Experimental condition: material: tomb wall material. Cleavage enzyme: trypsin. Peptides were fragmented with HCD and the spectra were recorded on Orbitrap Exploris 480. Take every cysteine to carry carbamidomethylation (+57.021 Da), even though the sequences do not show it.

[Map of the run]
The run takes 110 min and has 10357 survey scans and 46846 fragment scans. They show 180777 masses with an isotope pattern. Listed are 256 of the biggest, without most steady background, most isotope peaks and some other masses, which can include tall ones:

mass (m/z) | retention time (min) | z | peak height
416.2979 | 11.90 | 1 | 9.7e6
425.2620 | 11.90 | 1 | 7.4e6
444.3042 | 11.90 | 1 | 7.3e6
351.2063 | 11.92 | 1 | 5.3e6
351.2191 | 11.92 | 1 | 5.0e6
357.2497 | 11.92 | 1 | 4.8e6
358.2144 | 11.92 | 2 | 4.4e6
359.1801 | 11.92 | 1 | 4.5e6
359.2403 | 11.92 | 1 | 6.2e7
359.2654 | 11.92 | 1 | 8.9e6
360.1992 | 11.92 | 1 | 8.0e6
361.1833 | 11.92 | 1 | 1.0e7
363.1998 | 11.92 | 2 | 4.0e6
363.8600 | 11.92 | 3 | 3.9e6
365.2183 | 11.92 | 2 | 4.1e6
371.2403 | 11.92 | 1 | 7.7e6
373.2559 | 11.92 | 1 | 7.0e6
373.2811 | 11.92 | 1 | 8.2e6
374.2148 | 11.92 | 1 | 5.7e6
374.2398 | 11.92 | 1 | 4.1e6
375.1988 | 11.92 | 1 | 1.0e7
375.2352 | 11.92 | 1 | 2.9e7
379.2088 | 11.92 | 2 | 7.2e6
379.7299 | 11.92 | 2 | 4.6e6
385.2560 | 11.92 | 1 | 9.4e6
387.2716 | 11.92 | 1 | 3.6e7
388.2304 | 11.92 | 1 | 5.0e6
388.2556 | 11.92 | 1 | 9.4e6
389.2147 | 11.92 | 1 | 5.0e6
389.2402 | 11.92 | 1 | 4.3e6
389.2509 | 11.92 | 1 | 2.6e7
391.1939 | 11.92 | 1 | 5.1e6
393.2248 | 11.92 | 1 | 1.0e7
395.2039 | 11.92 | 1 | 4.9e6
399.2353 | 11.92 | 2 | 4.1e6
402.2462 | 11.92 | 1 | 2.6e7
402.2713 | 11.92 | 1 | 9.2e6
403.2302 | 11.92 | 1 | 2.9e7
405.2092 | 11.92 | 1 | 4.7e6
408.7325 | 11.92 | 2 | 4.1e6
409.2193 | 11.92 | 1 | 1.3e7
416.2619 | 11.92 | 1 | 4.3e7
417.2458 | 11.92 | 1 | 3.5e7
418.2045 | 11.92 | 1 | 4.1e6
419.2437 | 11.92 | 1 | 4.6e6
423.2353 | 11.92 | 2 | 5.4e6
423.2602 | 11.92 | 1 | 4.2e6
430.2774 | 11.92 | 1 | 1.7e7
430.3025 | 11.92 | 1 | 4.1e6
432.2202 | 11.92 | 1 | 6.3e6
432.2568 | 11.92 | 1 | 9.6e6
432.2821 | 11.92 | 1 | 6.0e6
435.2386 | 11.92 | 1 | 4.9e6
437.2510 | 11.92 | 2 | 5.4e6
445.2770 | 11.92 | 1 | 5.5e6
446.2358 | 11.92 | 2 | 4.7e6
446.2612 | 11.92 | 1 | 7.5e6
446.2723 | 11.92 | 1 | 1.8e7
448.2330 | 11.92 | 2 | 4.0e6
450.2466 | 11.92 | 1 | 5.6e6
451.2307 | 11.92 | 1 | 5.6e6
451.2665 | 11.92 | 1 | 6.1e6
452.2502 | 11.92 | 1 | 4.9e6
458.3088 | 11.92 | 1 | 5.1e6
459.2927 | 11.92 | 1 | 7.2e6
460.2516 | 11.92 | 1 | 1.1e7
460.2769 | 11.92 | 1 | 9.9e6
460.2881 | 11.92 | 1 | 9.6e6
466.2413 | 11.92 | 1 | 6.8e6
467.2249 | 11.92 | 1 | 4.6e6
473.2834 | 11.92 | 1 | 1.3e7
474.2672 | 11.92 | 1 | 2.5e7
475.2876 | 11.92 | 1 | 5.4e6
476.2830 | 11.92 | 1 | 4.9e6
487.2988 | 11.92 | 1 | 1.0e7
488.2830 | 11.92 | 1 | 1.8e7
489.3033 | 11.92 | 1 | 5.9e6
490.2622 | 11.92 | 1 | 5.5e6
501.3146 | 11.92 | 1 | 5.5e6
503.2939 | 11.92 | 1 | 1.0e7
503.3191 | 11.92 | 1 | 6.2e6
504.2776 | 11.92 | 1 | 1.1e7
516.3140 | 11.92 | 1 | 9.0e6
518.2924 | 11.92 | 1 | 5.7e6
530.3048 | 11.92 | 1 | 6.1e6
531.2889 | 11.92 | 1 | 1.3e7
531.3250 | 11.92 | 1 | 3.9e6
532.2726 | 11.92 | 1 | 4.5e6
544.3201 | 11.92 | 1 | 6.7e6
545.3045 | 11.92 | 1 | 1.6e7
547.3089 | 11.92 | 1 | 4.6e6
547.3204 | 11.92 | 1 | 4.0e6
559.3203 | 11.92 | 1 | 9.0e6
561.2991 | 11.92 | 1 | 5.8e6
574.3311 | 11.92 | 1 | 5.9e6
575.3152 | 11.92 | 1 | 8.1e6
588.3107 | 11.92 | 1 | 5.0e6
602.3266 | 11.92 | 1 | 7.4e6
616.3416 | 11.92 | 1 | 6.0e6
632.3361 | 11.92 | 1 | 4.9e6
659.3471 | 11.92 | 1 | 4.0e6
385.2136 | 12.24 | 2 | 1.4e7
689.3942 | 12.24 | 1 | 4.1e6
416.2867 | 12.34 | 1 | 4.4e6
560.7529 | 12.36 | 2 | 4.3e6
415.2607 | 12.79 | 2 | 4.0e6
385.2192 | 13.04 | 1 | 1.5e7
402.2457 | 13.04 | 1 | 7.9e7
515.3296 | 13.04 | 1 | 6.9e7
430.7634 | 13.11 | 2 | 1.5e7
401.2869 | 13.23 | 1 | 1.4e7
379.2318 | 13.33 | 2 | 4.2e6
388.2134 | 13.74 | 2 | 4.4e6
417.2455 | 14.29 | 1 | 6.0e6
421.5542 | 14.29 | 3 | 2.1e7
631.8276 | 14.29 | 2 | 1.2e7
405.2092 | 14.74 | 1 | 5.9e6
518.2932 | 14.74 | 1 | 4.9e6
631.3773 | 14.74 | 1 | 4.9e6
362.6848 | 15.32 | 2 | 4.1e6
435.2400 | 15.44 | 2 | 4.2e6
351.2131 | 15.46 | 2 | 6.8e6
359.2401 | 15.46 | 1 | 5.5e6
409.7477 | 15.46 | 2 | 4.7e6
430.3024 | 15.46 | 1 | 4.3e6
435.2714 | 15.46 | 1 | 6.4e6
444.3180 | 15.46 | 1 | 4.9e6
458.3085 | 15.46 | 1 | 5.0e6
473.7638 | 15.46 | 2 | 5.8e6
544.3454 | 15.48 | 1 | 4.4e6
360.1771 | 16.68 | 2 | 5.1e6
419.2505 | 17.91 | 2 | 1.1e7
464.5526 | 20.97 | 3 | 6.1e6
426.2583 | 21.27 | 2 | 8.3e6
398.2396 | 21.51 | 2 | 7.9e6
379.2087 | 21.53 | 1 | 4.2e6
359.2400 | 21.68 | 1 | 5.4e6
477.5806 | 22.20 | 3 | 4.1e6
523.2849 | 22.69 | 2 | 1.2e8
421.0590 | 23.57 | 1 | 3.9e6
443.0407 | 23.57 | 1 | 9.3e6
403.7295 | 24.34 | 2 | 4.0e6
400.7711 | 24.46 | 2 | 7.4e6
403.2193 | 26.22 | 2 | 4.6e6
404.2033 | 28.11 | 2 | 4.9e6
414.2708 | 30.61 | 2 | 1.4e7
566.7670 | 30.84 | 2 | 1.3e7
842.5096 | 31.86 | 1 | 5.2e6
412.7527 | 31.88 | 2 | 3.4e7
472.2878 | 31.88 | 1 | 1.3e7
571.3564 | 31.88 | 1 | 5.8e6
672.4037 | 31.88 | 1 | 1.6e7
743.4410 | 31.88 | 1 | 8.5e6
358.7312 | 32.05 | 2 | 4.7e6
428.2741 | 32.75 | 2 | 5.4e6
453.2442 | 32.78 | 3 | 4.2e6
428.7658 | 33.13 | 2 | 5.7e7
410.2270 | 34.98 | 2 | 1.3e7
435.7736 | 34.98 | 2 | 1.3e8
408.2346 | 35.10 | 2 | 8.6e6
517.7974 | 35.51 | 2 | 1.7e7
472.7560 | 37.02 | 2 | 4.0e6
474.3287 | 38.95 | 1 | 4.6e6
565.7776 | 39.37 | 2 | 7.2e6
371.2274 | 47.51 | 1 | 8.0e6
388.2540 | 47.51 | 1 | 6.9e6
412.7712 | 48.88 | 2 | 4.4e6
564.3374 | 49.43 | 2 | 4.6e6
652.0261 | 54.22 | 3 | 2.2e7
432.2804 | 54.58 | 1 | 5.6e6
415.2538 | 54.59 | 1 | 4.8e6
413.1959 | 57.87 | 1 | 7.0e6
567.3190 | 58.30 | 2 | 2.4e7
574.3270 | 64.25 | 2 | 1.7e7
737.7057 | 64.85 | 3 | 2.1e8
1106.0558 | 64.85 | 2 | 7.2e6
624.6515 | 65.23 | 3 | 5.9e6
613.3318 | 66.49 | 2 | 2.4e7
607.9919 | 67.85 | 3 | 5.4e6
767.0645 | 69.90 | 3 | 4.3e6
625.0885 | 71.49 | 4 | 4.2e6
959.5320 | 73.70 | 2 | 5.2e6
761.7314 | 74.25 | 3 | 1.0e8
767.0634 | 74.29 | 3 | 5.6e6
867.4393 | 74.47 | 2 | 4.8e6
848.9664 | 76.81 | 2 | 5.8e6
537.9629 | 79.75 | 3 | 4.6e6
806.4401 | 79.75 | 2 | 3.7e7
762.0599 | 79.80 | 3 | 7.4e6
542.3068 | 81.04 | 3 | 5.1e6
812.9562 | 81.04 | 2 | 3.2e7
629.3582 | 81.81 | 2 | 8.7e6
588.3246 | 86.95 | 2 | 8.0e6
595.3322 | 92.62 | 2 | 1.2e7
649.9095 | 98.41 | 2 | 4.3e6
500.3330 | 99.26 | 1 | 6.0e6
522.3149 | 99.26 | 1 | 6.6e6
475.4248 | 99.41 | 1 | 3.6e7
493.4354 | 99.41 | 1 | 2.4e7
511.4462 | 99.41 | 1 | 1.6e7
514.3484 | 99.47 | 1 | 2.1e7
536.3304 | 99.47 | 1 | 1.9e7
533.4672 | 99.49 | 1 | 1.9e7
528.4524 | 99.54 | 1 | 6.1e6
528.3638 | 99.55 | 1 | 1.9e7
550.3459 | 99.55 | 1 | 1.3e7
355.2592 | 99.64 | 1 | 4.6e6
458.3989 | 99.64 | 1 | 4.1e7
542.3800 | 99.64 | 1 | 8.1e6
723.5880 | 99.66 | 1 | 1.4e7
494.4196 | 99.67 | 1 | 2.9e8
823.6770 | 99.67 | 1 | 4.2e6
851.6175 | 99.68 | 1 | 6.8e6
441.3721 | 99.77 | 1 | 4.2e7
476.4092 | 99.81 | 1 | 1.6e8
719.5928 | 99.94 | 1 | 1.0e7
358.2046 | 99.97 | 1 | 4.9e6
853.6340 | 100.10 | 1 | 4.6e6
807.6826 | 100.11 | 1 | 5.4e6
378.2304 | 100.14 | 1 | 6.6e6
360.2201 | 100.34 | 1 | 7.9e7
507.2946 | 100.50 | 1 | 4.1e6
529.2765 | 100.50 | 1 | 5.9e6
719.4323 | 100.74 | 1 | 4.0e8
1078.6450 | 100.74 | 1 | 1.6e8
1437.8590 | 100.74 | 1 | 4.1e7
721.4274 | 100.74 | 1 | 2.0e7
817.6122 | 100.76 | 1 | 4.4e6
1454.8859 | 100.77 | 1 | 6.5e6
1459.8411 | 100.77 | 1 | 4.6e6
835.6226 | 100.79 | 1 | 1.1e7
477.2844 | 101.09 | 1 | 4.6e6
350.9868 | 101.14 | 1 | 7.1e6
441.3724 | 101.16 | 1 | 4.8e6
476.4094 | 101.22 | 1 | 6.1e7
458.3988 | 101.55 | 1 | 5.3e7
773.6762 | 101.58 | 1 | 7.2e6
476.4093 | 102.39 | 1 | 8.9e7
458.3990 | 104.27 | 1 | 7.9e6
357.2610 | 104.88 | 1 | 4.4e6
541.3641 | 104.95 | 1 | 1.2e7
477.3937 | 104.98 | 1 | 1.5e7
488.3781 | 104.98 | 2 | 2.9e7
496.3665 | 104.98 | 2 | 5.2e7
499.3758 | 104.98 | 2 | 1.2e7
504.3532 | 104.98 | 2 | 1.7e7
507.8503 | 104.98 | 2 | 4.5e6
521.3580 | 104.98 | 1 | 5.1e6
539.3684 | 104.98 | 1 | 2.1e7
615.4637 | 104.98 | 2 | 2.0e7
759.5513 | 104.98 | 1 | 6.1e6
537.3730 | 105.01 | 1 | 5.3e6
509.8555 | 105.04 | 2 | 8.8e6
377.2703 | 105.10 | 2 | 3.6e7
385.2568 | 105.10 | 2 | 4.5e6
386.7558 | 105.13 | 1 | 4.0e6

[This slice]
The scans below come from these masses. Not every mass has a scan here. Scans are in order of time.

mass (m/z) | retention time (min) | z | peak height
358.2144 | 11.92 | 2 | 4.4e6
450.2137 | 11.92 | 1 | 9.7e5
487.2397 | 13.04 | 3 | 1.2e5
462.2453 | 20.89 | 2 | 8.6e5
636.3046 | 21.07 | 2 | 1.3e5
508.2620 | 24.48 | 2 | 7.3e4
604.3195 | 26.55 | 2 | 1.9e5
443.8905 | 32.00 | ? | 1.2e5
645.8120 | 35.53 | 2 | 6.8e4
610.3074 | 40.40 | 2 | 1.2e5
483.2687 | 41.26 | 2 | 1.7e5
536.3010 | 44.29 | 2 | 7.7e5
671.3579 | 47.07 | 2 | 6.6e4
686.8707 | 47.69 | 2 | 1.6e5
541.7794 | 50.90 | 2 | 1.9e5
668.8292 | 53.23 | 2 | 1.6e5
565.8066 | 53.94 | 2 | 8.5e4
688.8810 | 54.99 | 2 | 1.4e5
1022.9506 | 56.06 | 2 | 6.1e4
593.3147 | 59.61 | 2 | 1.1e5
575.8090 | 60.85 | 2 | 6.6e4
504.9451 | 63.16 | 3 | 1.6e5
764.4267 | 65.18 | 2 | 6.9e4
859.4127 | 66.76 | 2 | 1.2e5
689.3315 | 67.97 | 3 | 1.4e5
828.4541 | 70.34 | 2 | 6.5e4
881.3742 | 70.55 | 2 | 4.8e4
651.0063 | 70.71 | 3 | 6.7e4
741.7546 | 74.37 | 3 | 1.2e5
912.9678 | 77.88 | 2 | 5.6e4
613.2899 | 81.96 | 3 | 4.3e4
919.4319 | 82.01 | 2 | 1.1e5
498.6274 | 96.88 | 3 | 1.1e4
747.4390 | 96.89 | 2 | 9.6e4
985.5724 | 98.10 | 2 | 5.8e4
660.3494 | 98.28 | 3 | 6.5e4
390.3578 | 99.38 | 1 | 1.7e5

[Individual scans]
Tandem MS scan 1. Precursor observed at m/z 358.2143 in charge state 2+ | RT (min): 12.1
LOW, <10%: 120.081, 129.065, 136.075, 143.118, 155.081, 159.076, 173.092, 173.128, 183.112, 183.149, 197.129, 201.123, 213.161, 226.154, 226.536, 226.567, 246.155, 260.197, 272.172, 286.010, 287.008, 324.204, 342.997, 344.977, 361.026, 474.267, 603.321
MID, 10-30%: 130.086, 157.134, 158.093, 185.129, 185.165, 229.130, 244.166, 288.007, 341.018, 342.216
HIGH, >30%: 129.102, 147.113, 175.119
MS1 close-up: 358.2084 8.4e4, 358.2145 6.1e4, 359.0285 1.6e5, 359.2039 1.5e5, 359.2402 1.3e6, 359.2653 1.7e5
Call: not identified

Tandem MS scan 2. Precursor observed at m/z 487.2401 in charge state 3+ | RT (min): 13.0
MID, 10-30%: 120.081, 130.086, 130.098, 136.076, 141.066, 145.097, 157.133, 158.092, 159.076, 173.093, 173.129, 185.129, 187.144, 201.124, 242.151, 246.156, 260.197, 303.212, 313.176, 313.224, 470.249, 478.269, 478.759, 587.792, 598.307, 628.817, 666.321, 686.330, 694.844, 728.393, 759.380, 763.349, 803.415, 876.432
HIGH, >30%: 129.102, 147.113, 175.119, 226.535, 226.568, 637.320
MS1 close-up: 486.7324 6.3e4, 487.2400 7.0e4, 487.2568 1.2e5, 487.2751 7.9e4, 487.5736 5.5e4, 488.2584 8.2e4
Call: ADVDRYAAQSHAR
Estimated confidence: 99%
Fragment matches: 175.119 is y1 | 637.320 is y11 2+ | 136.076 is immonium Y | 470.249 is y4 | 246.156 is y2 | 694.844 is y12 2+ | 587.792 is y10 2+ | 158.092 is y1-NH3 | 598.307 is y5 | 159.076 is a2 | 628.817 is y11-NH3 2+ | 686.330 is y12-NH3 2+

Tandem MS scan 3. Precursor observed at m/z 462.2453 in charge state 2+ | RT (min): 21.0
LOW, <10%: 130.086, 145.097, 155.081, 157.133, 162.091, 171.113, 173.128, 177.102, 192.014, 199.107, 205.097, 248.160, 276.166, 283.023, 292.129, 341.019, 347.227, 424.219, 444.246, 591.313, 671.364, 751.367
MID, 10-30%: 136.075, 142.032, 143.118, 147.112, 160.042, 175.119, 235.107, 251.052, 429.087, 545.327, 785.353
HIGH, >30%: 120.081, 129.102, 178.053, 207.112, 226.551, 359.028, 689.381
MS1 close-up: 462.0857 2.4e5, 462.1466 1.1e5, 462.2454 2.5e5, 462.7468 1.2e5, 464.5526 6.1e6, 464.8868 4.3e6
Call: SFGSPTVTK
Estimated confidence: 99%
Fragment matches: 207.112 is a2 | 120.081 is immonium F | 689.381 is y7 | 129.102 is y1-H2O | 545.327 is y5 | 147.112 is y1 | 235.107 is b2 | 248.160 is y2 | 130.086 is y1-NH3 | 292.129 is b3 | 347.227 is y3 | 671.364 is y7-H2O

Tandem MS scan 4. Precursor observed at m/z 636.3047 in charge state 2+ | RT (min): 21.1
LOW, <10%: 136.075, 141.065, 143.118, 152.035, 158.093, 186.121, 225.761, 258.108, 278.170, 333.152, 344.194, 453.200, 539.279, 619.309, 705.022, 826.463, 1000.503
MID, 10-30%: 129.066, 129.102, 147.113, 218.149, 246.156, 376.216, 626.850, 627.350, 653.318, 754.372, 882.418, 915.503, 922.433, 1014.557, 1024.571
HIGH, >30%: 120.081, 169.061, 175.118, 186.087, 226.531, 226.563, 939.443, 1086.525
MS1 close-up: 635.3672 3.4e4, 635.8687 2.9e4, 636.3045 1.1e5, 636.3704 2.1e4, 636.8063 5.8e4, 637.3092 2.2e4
Call: GQFGQTNYSAAK
Estimated confidence: 99%
Fragment matches: 186.087 is b2 | 169.061 is b2-NH3 | 939.443 is y9 | 1086.525 is y10 | 120.081 is immonium F | 754.372 is y7 | 147.113 is y1 | 129.102 is y1-H2O | 218.149 is y2 | 376.216 is y4 | 653.318 is y6 | 922.433 is y9-NH3 | 882.418 is y8 | 158.093 is a2 | 539.279 is y5 | 333.152 is b3 | 136.075 is immonium Y

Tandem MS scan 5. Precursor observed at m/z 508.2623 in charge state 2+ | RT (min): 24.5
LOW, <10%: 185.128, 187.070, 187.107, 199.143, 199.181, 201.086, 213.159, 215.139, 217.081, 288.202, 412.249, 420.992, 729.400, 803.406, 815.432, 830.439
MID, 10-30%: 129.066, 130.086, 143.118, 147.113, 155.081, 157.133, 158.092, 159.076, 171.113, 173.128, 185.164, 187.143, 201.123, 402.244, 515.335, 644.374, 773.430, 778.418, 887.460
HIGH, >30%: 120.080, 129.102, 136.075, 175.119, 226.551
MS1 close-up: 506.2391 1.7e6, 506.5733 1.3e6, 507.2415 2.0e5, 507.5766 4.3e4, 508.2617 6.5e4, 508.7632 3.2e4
Call: AGGGEELGGIR
Estimated confidence: 50%
Lower-ranked matches: AGGGEELGGLR (confidence 50%)
Fragment matches (top candidate): 175.119 is y1 | 402.244 is y4 | 644.374 is y6 | 129.066 is b2 | 158.092 is a3 | 887.460 is y9 | 773.430 is y7 | 515.335 is y5 | 288.202 is y2 | 830.439 is y8

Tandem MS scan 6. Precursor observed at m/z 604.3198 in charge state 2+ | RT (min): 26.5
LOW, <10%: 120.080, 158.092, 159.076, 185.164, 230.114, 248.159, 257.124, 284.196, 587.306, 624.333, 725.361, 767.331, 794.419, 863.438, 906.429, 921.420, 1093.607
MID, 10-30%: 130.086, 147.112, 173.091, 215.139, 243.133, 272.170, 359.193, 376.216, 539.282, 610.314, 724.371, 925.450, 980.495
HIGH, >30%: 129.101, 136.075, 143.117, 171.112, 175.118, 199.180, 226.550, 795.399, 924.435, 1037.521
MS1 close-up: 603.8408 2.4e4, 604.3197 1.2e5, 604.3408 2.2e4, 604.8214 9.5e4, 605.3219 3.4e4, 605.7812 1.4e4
Call: AVLEANAYQTK
Estimated confidence: 99%
Fragment matches: 143.117 is a2 | 171.112 is b2 | 795.399 is y7 | 924.435 is y8 | 129.101 is y1-H2O | 136.075 is immonium Y | 1037.521 is y9 | 243.133 is internal-LE | 215.139 is internal-LE-CO | 539.282 is y4 | 147.112 is y1 | 724.371 is y6 | 376.216 is y3 | 610.314 is y5 | 359.193 is y3-NH3 | 130.086 is y1-NH3 | 248.159 is y2 | 906.429 is y8-H2O | 284.196 is b3 | 257.124 is internal-ANA | 230.114 is internal-QT

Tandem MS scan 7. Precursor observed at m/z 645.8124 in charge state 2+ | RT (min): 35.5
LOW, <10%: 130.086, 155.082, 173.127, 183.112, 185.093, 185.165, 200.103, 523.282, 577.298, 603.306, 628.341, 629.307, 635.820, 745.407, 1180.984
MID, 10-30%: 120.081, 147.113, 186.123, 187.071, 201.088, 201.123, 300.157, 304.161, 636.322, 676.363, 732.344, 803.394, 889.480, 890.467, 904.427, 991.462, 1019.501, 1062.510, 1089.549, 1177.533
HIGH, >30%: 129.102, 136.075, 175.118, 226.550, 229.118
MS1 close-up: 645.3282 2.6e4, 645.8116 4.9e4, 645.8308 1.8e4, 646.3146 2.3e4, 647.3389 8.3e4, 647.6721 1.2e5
Call: IDASTAELADER
Estimated confidence: 99%
Fragment matches: 175.118 is y1 | 229.118 is b2 | 304.161 is y2 | 201.123 is a2 | 1062.510 is y10 | 803.394 is y7 | 904.427 is y8 | 732.344 is y6 | 991.462 is y9 | 1177.533 is y11 | 300.157 is b3 | 603.306 is y5

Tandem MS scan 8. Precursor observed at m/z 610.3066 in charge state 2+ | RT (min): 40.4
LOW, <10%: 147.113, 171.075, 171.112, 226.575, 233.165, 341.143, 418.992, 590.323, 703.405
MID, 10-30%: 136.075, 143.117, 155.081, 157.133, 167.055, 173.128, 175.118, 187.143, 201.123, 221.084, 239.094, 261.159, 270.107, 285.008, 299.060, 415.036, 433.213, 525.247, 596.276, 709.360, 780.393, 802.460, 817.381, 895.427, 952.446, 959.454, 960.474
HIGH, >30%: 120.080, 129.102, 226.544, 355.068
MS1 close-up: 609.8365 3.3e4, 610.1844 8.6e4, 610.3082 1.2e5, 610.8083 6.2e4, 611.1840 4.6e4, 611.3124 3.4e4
Call: IGPGDAIYGGGSR
Estimated confidence: 99%
Fragment matches: 596.276 is y6 | 175.118 is y1 | 136.075 is immonium Y | 952.446 is y10 | 709.360 is y7 | 270.107 is internal-PGD | 780.393 is y8 | 143.117 is a2 | 895.427 is y9 | 433.213 is y5 | 525.247 is y11 2+ | 171.112 is b2 | 341.143 is internal-PGDA

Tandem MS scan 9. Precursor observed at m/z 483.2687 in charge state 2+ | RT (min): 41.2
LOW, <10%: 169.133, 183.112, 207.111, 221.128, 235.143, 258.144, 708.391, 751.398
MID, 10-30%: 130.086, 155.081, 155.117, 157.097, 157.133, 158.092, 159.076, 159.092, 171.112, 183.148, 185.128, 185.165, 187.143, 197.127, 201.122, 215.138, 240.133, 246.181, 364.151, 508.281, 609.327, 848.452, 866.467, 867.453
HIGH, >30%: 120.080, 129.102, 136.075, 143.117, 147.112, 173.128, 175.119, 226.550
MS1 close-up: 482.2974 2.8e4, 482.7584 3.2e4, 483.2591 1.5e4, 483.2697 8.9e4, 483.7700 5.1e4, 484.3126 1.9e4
Call: VGTVTFDVK
Estimated confidence: 99%
Fragment matches: 120.080 is immonium F | 129.102 is a2 | 147.112 is y1 | 173.128 is internal-TV-CO | 609.327 is y5 | 246.181 is y2 | 866.467 is y8 | 201.122 is internal-TV | 130.086 is y1-NH3 | 240.133 is b3-H2O | 157.097 is b2 | 508.281 is y4 | 159.076 is internal-GT | 364.151 is internal-TFD | 848.452 is y8-H2O | 258.144 is b3 | 183.112 is internal-TV-H2O | 708.391 is y6

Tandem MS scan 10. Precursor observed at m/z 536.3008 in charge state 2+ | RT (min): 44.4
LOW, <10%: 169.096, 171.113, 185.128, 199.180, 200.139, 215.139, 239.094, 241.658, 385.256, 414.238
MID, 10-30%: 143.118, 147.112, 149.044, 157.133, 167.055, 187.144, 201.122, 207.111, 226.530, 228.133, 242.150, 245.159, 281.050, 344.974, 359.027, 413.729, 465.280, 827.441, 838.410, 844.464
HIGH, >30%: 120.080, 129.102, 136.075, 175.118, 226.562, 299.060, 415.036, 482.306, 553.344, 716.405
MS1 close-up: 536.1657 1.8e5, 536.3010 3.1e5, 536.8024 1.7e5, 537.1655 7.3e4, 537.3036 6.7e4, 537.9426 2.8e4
Call: GGIQYAPPVR(me)
Estimated confidence: 30%
Fragment matches: 482.306 is y4 | 716.405 is y6 | 553.344 is y5 | 136.075 is immonium Y | 844.464 is y7 | 228.133 is b3 | 465.280 is y4-NH3 | 827.441 is y7-NH3 | 385.256 is y3 | 200.139 is a3

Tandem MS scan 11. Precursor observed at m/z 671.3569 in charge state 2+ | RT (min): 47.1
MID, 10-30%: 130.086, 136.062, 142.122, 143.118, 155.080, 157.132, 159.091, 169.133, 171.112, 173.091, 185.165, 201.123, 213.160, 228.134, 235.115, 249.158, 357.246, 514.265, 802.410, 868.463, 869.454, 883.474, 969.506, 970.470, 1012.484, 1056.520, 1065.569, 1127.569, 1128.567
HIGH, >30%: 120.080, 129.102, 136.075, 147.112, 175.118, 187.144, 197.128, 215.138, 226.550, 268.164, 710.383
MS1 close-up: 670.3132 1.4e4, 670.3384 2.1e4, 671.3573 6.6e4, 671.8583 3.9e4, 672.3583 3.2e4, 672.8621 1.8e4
Call: LTASTGTPVYGFK
Estimated confidence: 99%
Fragment matches: 129.102 is y1-H2O | 136.075 is immonium Y | 120.080 is immonium F | 197.128 is b2-H2O | 147.112 is y1 | 710.383 is y6 | 215.138 is b2 | 268.164 is b3-H2O | 187.144 is a2 | 173.091 is internal-TA | 514.265 is y4 | 969.506 is y9 | 1056.520 is y10 | 1128.567 is y11 M+1 | 1127.569 is y11 | 155.080 is internal-TA-H2O | 868.463 is y8 | 130.086 is y1-NH3

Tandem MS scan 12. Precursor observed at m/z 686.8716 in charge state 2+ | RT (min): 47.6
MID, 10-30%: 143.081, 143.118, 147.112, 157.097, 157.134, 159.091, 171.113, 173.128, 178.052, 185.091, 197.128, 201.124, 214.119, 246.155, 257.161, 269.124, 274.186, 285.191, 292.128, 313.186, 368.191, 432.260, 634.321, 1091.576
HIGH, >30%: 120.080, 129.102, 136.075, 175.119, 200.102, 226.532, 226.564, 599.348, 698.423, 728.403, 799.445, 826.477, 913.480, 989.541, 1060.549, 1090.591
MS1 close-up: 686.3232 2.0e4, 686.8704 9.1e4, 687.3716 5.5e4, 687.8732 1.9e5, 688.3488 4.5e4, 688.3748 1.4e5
Call: AAGLFNAPASQVAR
Estimated confidence: 99%
Fragment matches: 728.403 is y7 | 913.480 is y9 | 1060.549 is y10 | 175.119 is y1 | 200.102 is b3 | 120.080 is immonium F | 799.445 is y8 | 285.191 is a4 | 143.081 is b2 | 313.186 is b4 | 246.155 is y2

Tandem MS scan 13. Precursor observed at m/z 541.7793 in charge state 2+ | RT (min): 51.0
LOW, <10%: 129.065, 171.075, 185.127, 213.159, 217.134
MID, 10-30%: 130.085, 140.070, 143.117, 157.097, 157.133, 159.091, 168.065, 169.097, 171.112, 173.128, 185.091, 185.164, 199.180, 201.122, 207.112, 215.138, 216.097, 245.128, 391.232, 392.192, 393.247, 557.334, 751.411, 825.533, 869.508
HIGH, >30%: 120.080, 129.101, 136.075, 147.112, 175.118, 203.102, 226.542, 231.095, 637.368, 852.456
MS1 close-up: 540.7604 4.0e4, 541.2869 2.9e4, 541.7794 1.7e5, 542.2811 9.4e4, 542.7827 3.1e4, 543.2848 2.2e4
Call: unidentified

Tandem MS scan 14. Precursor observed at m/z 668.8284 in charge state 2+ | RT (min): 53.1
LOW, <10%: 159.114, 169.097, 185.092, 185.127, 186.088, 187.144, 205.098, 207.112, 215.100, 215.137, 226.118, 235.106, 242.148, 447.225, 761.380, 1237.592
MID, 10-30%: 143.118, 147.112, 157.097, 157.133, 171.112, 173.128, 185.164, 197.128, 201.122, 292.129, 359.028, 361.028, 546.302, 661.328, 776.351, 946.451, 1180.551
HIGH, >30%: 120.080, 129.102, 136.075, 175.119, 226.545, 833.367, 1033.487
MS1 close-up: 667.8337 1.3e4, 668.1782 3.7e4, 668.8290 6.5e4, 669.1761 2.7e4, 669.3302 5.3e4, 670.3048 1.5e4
Call: VGFSLGDDVNGTR
Estimated confidence: 99%
Fragment matches: 120.080 is immonium F | 833.367 is y8 | 129.102 is a2 | 175.119 is y1 | 1033.487 is y10 | 946.451 is y9 | 173.128 is internal-SL-CO | 201.122 is internal-SL | 661.328 is y6 | 776.351 is y7 | 292.129 is internal-GFS | 546.302 is y5 | 1180.551 is y11 | 157.097 is b2 | 143.118 is internal-LG-CO | 171.112 is internal-LG | 207.112 is internal-FS-CO | 447.225 is y4 | 215.100 is internal-DV | 235.106 is internal-FS | 205.098 is internal-GF | 1237.592 is y12

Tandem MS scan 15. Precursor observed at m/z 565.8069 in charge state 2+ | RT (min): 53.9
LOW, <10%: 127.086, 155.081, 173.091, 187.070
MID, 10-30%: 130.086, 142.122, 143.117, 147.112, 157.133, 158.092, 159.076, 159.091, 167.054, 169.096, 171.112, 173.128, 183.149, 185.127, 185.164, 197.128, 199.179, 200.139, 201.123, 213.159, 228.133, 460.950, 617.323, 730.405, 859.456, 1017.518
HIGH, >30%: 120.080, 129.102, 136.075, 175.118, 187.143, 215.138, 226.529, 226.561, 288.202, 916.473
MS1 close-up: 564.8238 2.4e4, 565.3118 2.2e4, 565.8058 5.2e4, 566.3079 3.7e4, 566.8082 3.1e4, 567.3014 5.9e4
Call: ITGELDVDLR
Estimated confidence: 99%
Fragment matches: 175.118 is y1 | 916.473 is y8 | 187.143 is a2 | 288.202 is y2 | 215.138 is b2 | 1017.518 is y9 | 730.405 is y6 | 617.323 is y5 | 859.456 is y7 | 197.128 is b2-H2O | 158.092 is y1-NH3

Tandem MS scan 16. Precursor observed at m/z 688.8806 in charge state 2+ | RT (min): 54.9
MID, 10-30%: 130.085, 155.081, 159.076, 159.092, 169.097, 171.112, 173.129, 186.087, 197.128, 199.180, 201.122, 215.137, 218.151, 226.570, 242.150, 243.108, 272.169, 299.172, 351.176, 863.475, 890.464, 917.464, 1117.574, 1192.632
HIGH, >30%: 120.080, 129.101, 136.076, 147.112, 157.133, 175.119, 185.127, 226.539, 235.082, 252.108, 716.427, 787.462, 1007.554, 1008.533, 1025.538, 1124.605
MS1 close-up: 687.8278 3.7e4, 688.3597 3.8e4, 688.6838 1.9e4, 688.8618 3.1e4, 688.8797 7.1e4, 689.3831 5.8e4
Call: AIGQGYASGLAGIAK
Estimated confidence: 99%
Fragment matches: 157.133 is a2 | 136.076 is immonium Y | 1007.554 is y11 | 129.101 is y1-H2O | 185.127 is b2 | 787.462 is y9 | 716.427 is y8 | 147.112 is y1 | 201.122 is y2-NH3 | 1192.632 is y13 | 242.150 is b3 | 130.085 is y1-NH3 | 299.172 is internal-IGQ | 218.151 is y2 | 243.108 is internal-GQG

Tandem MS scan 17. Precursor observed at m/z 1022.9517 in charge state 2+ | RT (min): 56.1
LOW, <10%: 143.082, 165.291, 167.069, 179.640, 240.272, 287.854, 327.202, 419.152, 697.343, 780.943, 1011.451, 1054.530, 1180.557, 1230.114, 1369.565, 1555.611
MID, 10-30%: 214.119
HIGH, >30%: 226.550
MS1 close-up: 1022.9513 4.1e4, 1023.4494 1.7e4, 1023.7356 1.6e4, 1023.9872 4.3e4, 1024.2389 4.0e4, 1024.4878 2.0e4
Call: AAALYDAGDDAGAGEYANMAK
Estimated confidence: 90%
Fragment matches: 214.119 is b3 | 1011.451 is y10 | 1369.565 is y14 | 1555.611 is y16 | 327.202 is b4 | 697.343 is y6 | 143.082 is b2

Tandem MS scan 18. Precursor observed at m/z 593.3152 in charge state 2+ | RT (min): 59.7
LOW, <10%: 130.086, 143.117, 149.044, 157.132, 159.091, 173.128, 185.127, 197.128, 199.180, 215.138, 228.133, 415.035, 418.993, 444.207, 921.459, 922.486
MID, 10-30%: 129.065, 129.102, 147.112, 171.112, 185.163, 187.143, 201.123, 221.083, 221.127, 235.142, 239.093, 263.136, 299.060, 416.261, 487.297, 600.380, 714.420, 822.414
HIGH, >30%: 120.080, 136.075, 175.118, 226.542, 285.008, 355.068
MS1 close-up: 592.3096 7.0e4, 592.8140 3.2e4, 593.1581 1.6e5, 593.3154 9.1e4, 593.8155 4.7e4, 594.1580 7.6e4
Call: GADDLNIAGLAR
Estimated confidence: 99%
Fragment matches: 175.118 is y1 | 487.297 is y5 | 714.420 is y7 | 129.065 is b2 | 600.380 is y6 | 416.261 is y4

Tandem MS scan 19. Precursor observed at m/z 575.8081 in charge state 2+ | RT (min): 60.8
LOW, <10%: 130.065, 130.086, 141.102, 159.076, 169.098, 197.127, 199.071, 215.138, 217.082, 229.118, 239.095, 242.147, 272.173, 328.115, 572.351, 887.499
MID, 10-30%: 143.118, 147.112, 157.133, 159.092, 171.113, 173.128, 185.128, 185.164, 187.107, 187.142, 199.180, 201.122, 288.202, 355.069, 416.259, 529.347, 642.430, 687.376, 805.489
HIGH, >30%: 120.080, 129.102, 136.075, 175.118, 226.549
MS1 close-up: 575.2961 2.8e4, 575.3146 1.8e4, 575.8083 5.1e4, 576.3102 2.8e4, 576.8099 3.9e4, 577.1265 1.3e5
Call: ESEYLLQLR
Estimated confidence: 99%
Fragment matches: 136.075 is immonium Y | 175.118 is y1 | 529.347 is y4 | 642.430 is y5 | 805.489 is y6 | 416.259 is y3 | 288.202 is y2 | 199.071 is b2-H2O | 217.082 is b2 | 328.115 is b3-H2O

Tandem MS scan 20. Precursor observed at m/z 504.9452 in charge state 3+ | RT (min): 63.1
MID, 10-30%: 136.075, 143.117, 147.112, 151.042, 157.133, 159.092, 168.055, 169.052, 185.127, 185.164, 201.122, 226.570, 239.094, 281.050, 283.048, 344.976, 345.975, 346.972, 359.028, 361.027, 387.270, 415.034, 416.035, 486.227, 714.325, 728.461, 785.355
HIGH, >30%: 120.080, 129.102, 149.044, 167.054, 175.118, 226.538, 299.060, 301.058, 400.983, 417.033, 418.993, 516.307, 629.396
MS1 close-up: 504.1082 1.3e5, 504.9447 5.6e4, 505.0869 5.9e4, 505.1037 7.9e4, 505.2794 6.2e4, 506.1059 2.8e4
Call: KGDNAPMAVIELVR
Estimated confidence: 99%
Fragment matches: 175.118 is y1 | 629.396 is y5 | 516.307 is y4 | 785.355 is b8 | 486.227 is b5 | 387.270 is y3 | 714.325 is b7 | 728.461 is y6

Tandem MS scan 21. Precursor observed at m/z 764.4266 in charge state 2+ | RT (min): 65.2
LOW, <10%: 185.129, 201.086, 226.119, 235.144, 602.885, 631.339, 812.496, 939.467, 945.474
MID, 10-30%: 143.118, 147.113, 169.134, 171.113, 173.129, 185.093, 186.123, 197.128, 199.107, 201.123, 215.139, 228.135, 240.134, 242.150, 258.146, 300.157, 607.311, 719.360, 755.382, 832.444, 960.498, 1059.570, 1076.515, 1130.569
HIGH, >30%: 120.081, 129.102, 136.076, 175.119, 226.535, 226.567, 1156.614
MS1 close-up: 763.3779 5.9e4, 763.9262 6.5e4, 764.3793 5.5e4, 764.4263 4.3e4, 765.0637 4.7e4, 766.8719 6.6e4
Call: LGSLPVQIGGSEELK with an M+1 precursor
Estimated confidence: 99%
Fragment matches: 129.102 is y1-H2O | 1156.614 is y11 | 171.113 is b2 | 147.113 is y1 | 258.146 is b3 | 143.118 is a2 | 240.134 is b3-H2O | 832.444 is y8 | 228.135 is internal-IGG | 960.498 is y9 | 1059.570 is y10 | 719.360 is y7

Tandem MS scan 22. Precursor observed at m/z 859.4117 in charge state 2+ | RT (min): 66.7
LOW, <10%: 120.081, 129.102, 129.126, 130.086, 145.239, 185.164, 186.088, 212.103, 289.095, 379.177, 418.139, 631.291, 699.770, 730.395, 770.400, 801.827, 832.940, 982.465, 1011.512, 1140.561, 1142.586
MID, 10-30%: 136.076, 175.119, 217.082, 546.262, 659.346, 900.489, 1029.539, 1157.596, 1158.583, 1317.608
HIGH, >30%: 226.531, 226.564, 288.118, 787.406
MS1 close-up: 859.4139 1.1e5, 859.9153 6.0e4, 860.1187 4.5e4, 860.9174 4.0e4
Call: unassigned

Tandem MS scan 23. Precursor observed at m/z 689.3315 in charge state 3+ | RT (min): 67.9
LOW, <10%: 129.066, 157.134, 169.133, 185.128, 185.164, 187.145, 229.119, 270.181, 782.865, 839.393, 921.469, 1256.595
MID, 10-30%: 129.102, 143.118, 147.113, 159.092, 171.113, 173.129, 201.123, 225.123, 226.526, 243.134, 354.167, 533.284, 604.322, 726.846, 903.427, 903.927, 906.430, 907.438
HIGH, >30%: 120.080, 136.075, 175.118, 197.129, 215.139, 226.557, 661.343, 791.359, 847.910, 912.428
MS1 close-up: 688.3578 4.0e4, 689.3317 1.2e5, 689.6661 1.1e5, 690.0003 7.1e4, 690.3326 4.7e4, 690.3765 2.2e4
Call: EIELENRFENMGAQMVR
Estimated confidence: 99%
Fragment matches: 215.139 is a2 | 912.428 is y15 2+ | 120.080 is immonium F | 175.118 is y1 | 847.910 is y14 2+ | 661.343 is y6 | 791.359 is y13 2+ | 726.846 is y12 2+ | 225.123 is b2-H2O | 243.134 is b2 | 903.927 is y15-NH3 2+ | 903.427 is y15-H2O 2+ | 604.322 is y5 | 906.430 is y8 | 533.284 is y4 | 354.167 is b3-H2O | 129.066 is internal-GA | 782.865 is y13-NH3 2+ | 1256.595 is b10-H2O | 839.393 is y14-NH3 2+

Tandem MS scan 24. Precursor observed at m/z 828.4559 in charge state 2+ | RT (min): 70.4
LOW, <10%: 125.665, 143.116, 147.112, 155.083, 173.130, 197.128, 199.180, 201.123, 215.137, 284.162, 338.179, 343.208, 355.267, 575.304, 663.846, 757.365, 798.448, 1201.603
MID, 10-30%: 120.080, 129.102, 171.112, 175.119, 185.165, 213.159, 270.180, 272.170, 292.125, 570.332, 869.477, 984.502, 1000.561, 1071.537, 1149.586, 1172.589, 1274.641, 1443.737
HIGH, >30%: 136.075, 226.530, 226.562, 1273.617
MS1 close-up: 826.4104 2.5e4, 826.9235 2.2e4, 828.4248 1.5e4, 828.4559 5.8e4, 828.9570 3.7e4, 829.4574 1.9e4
Call: VLGLTTSDALDGAVAPR
Estimated confidence: 99%
Fragment matches: 1273.617 is y13 | 1172.589 is y12 | 270.180 is b3 | 175.119 is y1 | 1071.537 is y11 | 869.477 is y9 | 1443.737 is y15 | 213.159 is b2 | 185.165 is a2 | 984.502 is y10 | 272.170 is y2 | 570.332 is y6 | 343.208 is y3 | 798.448 is y8

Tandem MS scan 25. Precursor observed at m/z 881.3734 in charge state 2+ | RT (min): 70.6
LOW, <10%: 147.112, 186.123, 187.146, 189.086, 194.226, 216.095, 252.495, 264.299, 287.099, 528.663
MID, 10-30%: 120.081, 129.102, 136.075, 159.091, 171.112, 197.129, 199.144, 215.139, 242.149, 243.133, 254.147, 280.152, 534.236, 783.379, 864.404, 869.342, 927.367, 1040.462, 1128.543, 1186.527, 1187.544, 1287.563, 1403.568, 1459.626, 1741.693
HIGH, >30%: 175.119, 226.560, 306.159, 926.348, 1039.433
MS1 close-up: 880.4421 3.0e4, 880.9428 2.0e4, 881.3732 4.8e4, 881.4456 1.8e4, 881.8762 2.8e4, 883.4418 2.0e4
Call: STNGDTFLGGEDFDMR
Estimated confidence: 99%
Fragment matches: 1039.433 is y9 | 306.159 is y2 | 175.119 is y1 | 120.081 is immonium F | 1186.527 is y10 | 869.342 is y7 | 1459.626 is y13 | 1287.563 is y11 | 287.099 is internal-NGD | 189.086 is b2

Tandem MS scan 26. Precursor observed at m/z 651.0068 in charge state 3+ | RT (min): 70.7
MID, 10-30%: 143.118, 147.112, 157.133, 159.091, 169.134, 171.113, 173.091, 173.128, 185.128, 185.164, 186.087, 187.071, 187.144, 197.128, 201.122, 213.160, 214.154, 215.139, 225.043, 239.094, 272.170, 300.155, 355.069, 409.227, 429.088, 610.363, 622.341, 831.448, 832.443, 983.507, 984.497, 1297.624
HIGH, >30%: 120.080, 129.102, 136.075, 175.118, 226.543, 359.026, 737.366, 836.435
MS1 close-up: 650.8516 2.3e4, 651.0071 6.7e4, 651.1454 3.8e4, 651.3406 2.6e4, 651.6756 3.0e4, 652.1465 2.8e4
Call: QLGELLGQEFVDGGVHPR
Estimated confidence: 90%
Fragment matches: 120.080 is immonium F | 737.366 is y7 | 175.118 is y1 | 836.435 is y8 | 622.341 is y6 | 272.170 is y2 | 214.154 is a2 | 300.155 is internal-LGE | 983.507 is y9 | 1297.624 is y12 | 409.227 is y3

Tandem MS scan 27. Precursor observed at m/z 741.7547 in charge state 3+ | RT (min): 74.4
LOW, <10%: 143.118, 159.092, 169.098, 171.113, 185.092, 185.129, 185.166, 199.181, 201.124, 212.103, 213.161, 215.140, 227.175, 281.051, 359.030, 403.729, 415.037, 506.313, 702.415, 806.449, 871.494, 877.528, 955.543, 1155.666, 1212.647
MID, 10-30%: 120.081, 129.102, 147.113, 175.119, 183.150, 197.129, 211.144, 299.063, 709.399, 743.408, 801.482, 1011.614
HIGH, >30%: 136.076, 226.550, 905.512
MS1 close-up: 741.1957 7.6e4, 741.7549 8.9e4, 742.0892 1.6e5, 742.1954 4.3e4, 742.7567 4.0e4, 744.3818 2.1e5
Call: RPLINDPVYGSPLVTQLVNK
Estimated confidence: 90%
Fragment matches: 136.076 is immonium Y | 905.512 is b8 | 709.399 is b6 | 175.119 is b3-H2O 2+ | 129.102 is y1-H2O | 1011.614 is y9 | 801.482 is y7 | 147.113 is y1 | 1155.666 is y11 | 702.415 is y6 | 506.313 is y9 2+ | 877.528 is a8 | 1212.647 is b11 | 806.449 is b7 | 403.729 is b7 2+

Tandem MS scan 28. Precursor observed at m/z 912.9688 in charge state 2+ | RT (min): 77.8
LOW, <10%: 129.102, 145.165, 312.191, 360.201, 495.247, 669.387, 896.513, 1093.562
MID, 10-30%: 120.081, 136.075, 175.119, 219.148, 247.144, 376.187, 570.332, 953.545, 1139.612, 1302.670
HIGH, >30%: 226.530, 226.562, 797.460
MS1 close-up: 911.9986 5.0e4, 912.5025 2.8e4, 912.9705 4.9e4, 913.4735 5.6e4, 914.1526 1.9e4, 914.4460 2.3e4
Call: FVEFYGDGVAAVPLANR
Estimated confidence: 90%
Fragment matches: 570.332 is y5 | 1139.612 is y12 | 136.075 is immonium Y | 120.081 is immonium F | 175.119 is y1 | 247.144 is b2 | 376.187 is b3 | 1302.670 is y13 | 219.148 is a2 | 360.201 is y3

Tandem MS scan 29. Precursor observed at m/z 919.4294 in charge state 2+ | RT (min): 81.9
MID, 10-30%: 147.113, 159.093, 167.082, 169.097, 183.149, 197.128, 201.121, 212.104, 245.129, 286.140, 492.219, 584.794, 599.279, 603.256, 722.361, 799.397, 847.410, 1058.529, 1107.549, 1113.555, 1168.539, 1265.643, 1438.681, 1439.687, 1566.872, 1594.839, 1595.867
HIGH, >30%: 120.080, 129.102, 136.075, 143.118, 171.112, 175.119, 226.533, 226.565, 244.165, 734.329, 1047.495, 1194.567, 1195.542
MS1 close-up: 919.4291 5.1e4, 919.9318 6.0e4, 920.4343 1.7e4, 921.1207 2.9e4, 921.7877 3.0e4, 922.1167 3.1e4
Call: GLDNPFFEAINQGCQK
Estimated confidence: 99%
Fragment matches: 120.080 is immonium F | 129.102 is y1-H2O | 1047.495 is y9 | 1194.567 is y10 | 734.329 is y6 | 171.112 is b2 | 143.118 is a2 | 847.410 is y7 | 286.140 is b3 | 1439.687 is y12 M+1 | 147.113 is y1 | 492.219 is y4 | 1438.681 is y12 | 603.256 is y5-NH3

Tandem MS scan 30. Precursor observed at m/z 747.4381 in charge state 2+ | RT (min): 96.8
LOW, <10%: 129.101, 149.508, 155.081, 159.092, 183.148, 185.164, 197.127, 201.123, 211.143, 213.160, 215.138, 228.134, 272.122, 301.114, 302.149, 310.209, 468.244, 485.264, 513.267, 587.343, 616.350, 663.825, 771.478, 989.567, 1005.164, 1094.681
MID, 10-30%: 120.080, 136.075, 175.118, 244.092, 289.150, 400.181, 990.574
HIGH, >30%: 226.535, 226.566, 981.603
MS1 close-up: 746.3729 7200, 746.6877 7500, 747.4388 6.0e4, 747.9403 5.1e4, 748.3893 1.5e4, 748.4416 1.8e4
Call: VGDQIPIIAGLLER
Estimated confidence: 90%
Fragment matches: 981.603 is y9 | 400.181 is b4 | 175.118 is y1 | 129.101 is a2 | 301.114 is internal-GDQ | 272.122 is b3 | 513.267 is b5 | 1094.681 is y10 | 587.343 is y5 | 771.478 is y7

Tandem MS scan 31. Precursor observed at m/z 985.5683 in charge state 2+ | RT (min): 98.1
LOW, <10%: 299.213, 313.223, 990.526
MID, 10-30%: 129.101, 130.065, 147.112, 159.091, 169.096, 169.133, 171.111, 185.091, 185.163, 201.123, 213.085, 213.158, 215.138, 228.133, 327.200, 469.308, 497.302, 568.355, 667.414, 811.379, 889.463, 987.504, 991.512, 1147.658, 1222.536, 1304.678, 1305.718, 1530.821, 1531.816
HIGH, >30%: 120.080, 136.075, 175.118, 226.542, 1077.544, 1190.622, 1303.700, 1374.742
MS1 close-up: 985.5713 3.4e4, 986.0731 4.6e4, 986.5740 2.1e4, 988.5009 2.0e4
Call: VLGGLGVAIISTSQGLLTDR
Estimated confidence: 99%
Fragment matches: 1374.742 is y13 | 1190.622 is y11 | 1077.544 is y10 | 175.118 is y1 | 1303.700 is y12 | 1531.816 is y15 M+1 | 1530.821 is y15 | 185.163 is a2 | 497.302 is b6 | 327.200 is b4 | 228.133 is internal-LGG | 171.111 is internal-LG | 889.463 is y8 | 201.123 is internal-IS | 469.308 is a6 | 667.414 is b8 | 213.158 is b2 | 215.138 is internal-LT | 990.526 is y9

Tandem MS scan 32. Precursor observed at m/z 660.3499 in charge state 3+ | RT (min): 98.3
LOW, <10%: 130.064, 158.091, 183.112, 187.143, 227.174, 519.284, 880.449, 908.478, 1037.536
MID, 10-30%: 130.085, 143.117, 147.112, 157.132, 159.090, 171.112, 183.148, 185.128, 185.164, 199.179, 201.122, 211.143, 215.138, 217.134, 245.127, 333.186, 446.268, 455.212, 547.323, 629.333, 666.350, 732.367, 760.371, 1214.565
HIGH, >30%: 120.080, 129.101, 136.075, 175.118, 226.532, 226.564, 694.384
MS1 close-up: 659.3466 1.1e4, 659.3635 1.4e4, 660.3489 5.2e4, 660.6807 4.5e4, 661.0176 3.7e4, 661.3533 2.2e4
Call: DKPFLMPIEDVFTITGR
Estimated confidence: 99%
Fragment matches: 120.080 is immonium F | 694.384 is y6 | 175.118 is y1 | 732.367 is b6 | 446.268 is y4 | 333.186 is y3 | 455.212 is internal-PIED | 158.091 is y1-NH3 | 908.478 is y8

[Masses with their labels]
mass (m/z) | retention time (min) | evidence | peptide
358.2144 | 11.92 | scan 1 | unlabelled
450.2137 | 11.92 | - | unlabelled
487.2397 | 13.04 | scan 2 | ADVDRYAAQSHAR
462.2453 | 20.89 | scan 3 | SFGSPTVTK
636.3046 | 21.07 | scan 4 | GQFGQTNYSAAK
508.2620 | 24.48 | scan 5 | AGGGEELGGIR (I or L uncertain)
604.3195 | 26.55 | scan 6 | AVLEANAYQTK
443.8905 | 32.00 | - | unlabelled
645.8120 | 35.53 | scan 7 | IDASTAELADER
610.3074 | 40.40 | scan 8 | IGPGDAIYGGGSR
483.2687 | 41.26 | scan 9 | VGTVTFDVK
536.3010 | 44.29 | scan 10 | GGIQYAPPVR(me) (only a guess)
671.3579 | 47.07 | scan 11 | LTASTGTPVYGFK
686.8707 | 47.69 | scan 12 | AAGLFNAPASQVAR
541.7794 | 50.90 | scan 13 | unlabelled
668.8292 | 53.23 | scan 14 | VGFSLGDDVNGTR
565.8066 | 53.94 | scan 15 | ITGELDVDLR
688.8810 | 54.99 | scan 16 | AIGQGYASGLAGIAK
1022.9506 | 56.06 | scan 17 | AAALYDAGDDAGAGEYANMAK
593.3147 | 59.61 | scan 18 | GADDLNIAGLAR
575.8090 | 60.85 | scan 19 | ESEYLLQLR
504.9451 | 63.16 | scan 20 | KGDNAPMAVIELVR
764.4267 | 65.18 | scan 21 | LGSLPVQIGGSEELK with an M+1 precursor
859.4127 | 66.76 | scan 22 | unlabelled
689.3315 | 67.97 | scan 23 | EIELENRFENMGAQMVR
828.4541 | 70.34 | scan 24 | VLGLTTSDALDGAVAPR
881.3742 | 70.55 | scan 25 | STNGDTFLGGEDFDMR
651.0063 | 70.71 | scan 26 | QLGELLGQEFVDGGVHPR
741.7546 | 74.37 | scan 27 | RPLINDPVYGSPLVTQLVNK
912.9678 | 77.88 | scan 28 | FVEFYGDGVAAVPLANR
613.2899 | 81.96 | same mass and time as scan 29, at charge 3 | GLDNPFFEAINQGCQK
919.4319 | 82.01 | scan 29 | GLDNPFFEAINQGCQK
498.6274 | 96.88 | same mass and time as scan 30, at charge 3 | VGDQIPIIAGLLER
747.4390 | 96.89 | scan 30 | VGDQIPIIAGLLER
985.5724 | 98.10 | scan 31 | VLGGLGVAIISTSQGLLTDR
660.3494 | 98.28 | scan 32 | DKPFLMPIEDVFTITGR
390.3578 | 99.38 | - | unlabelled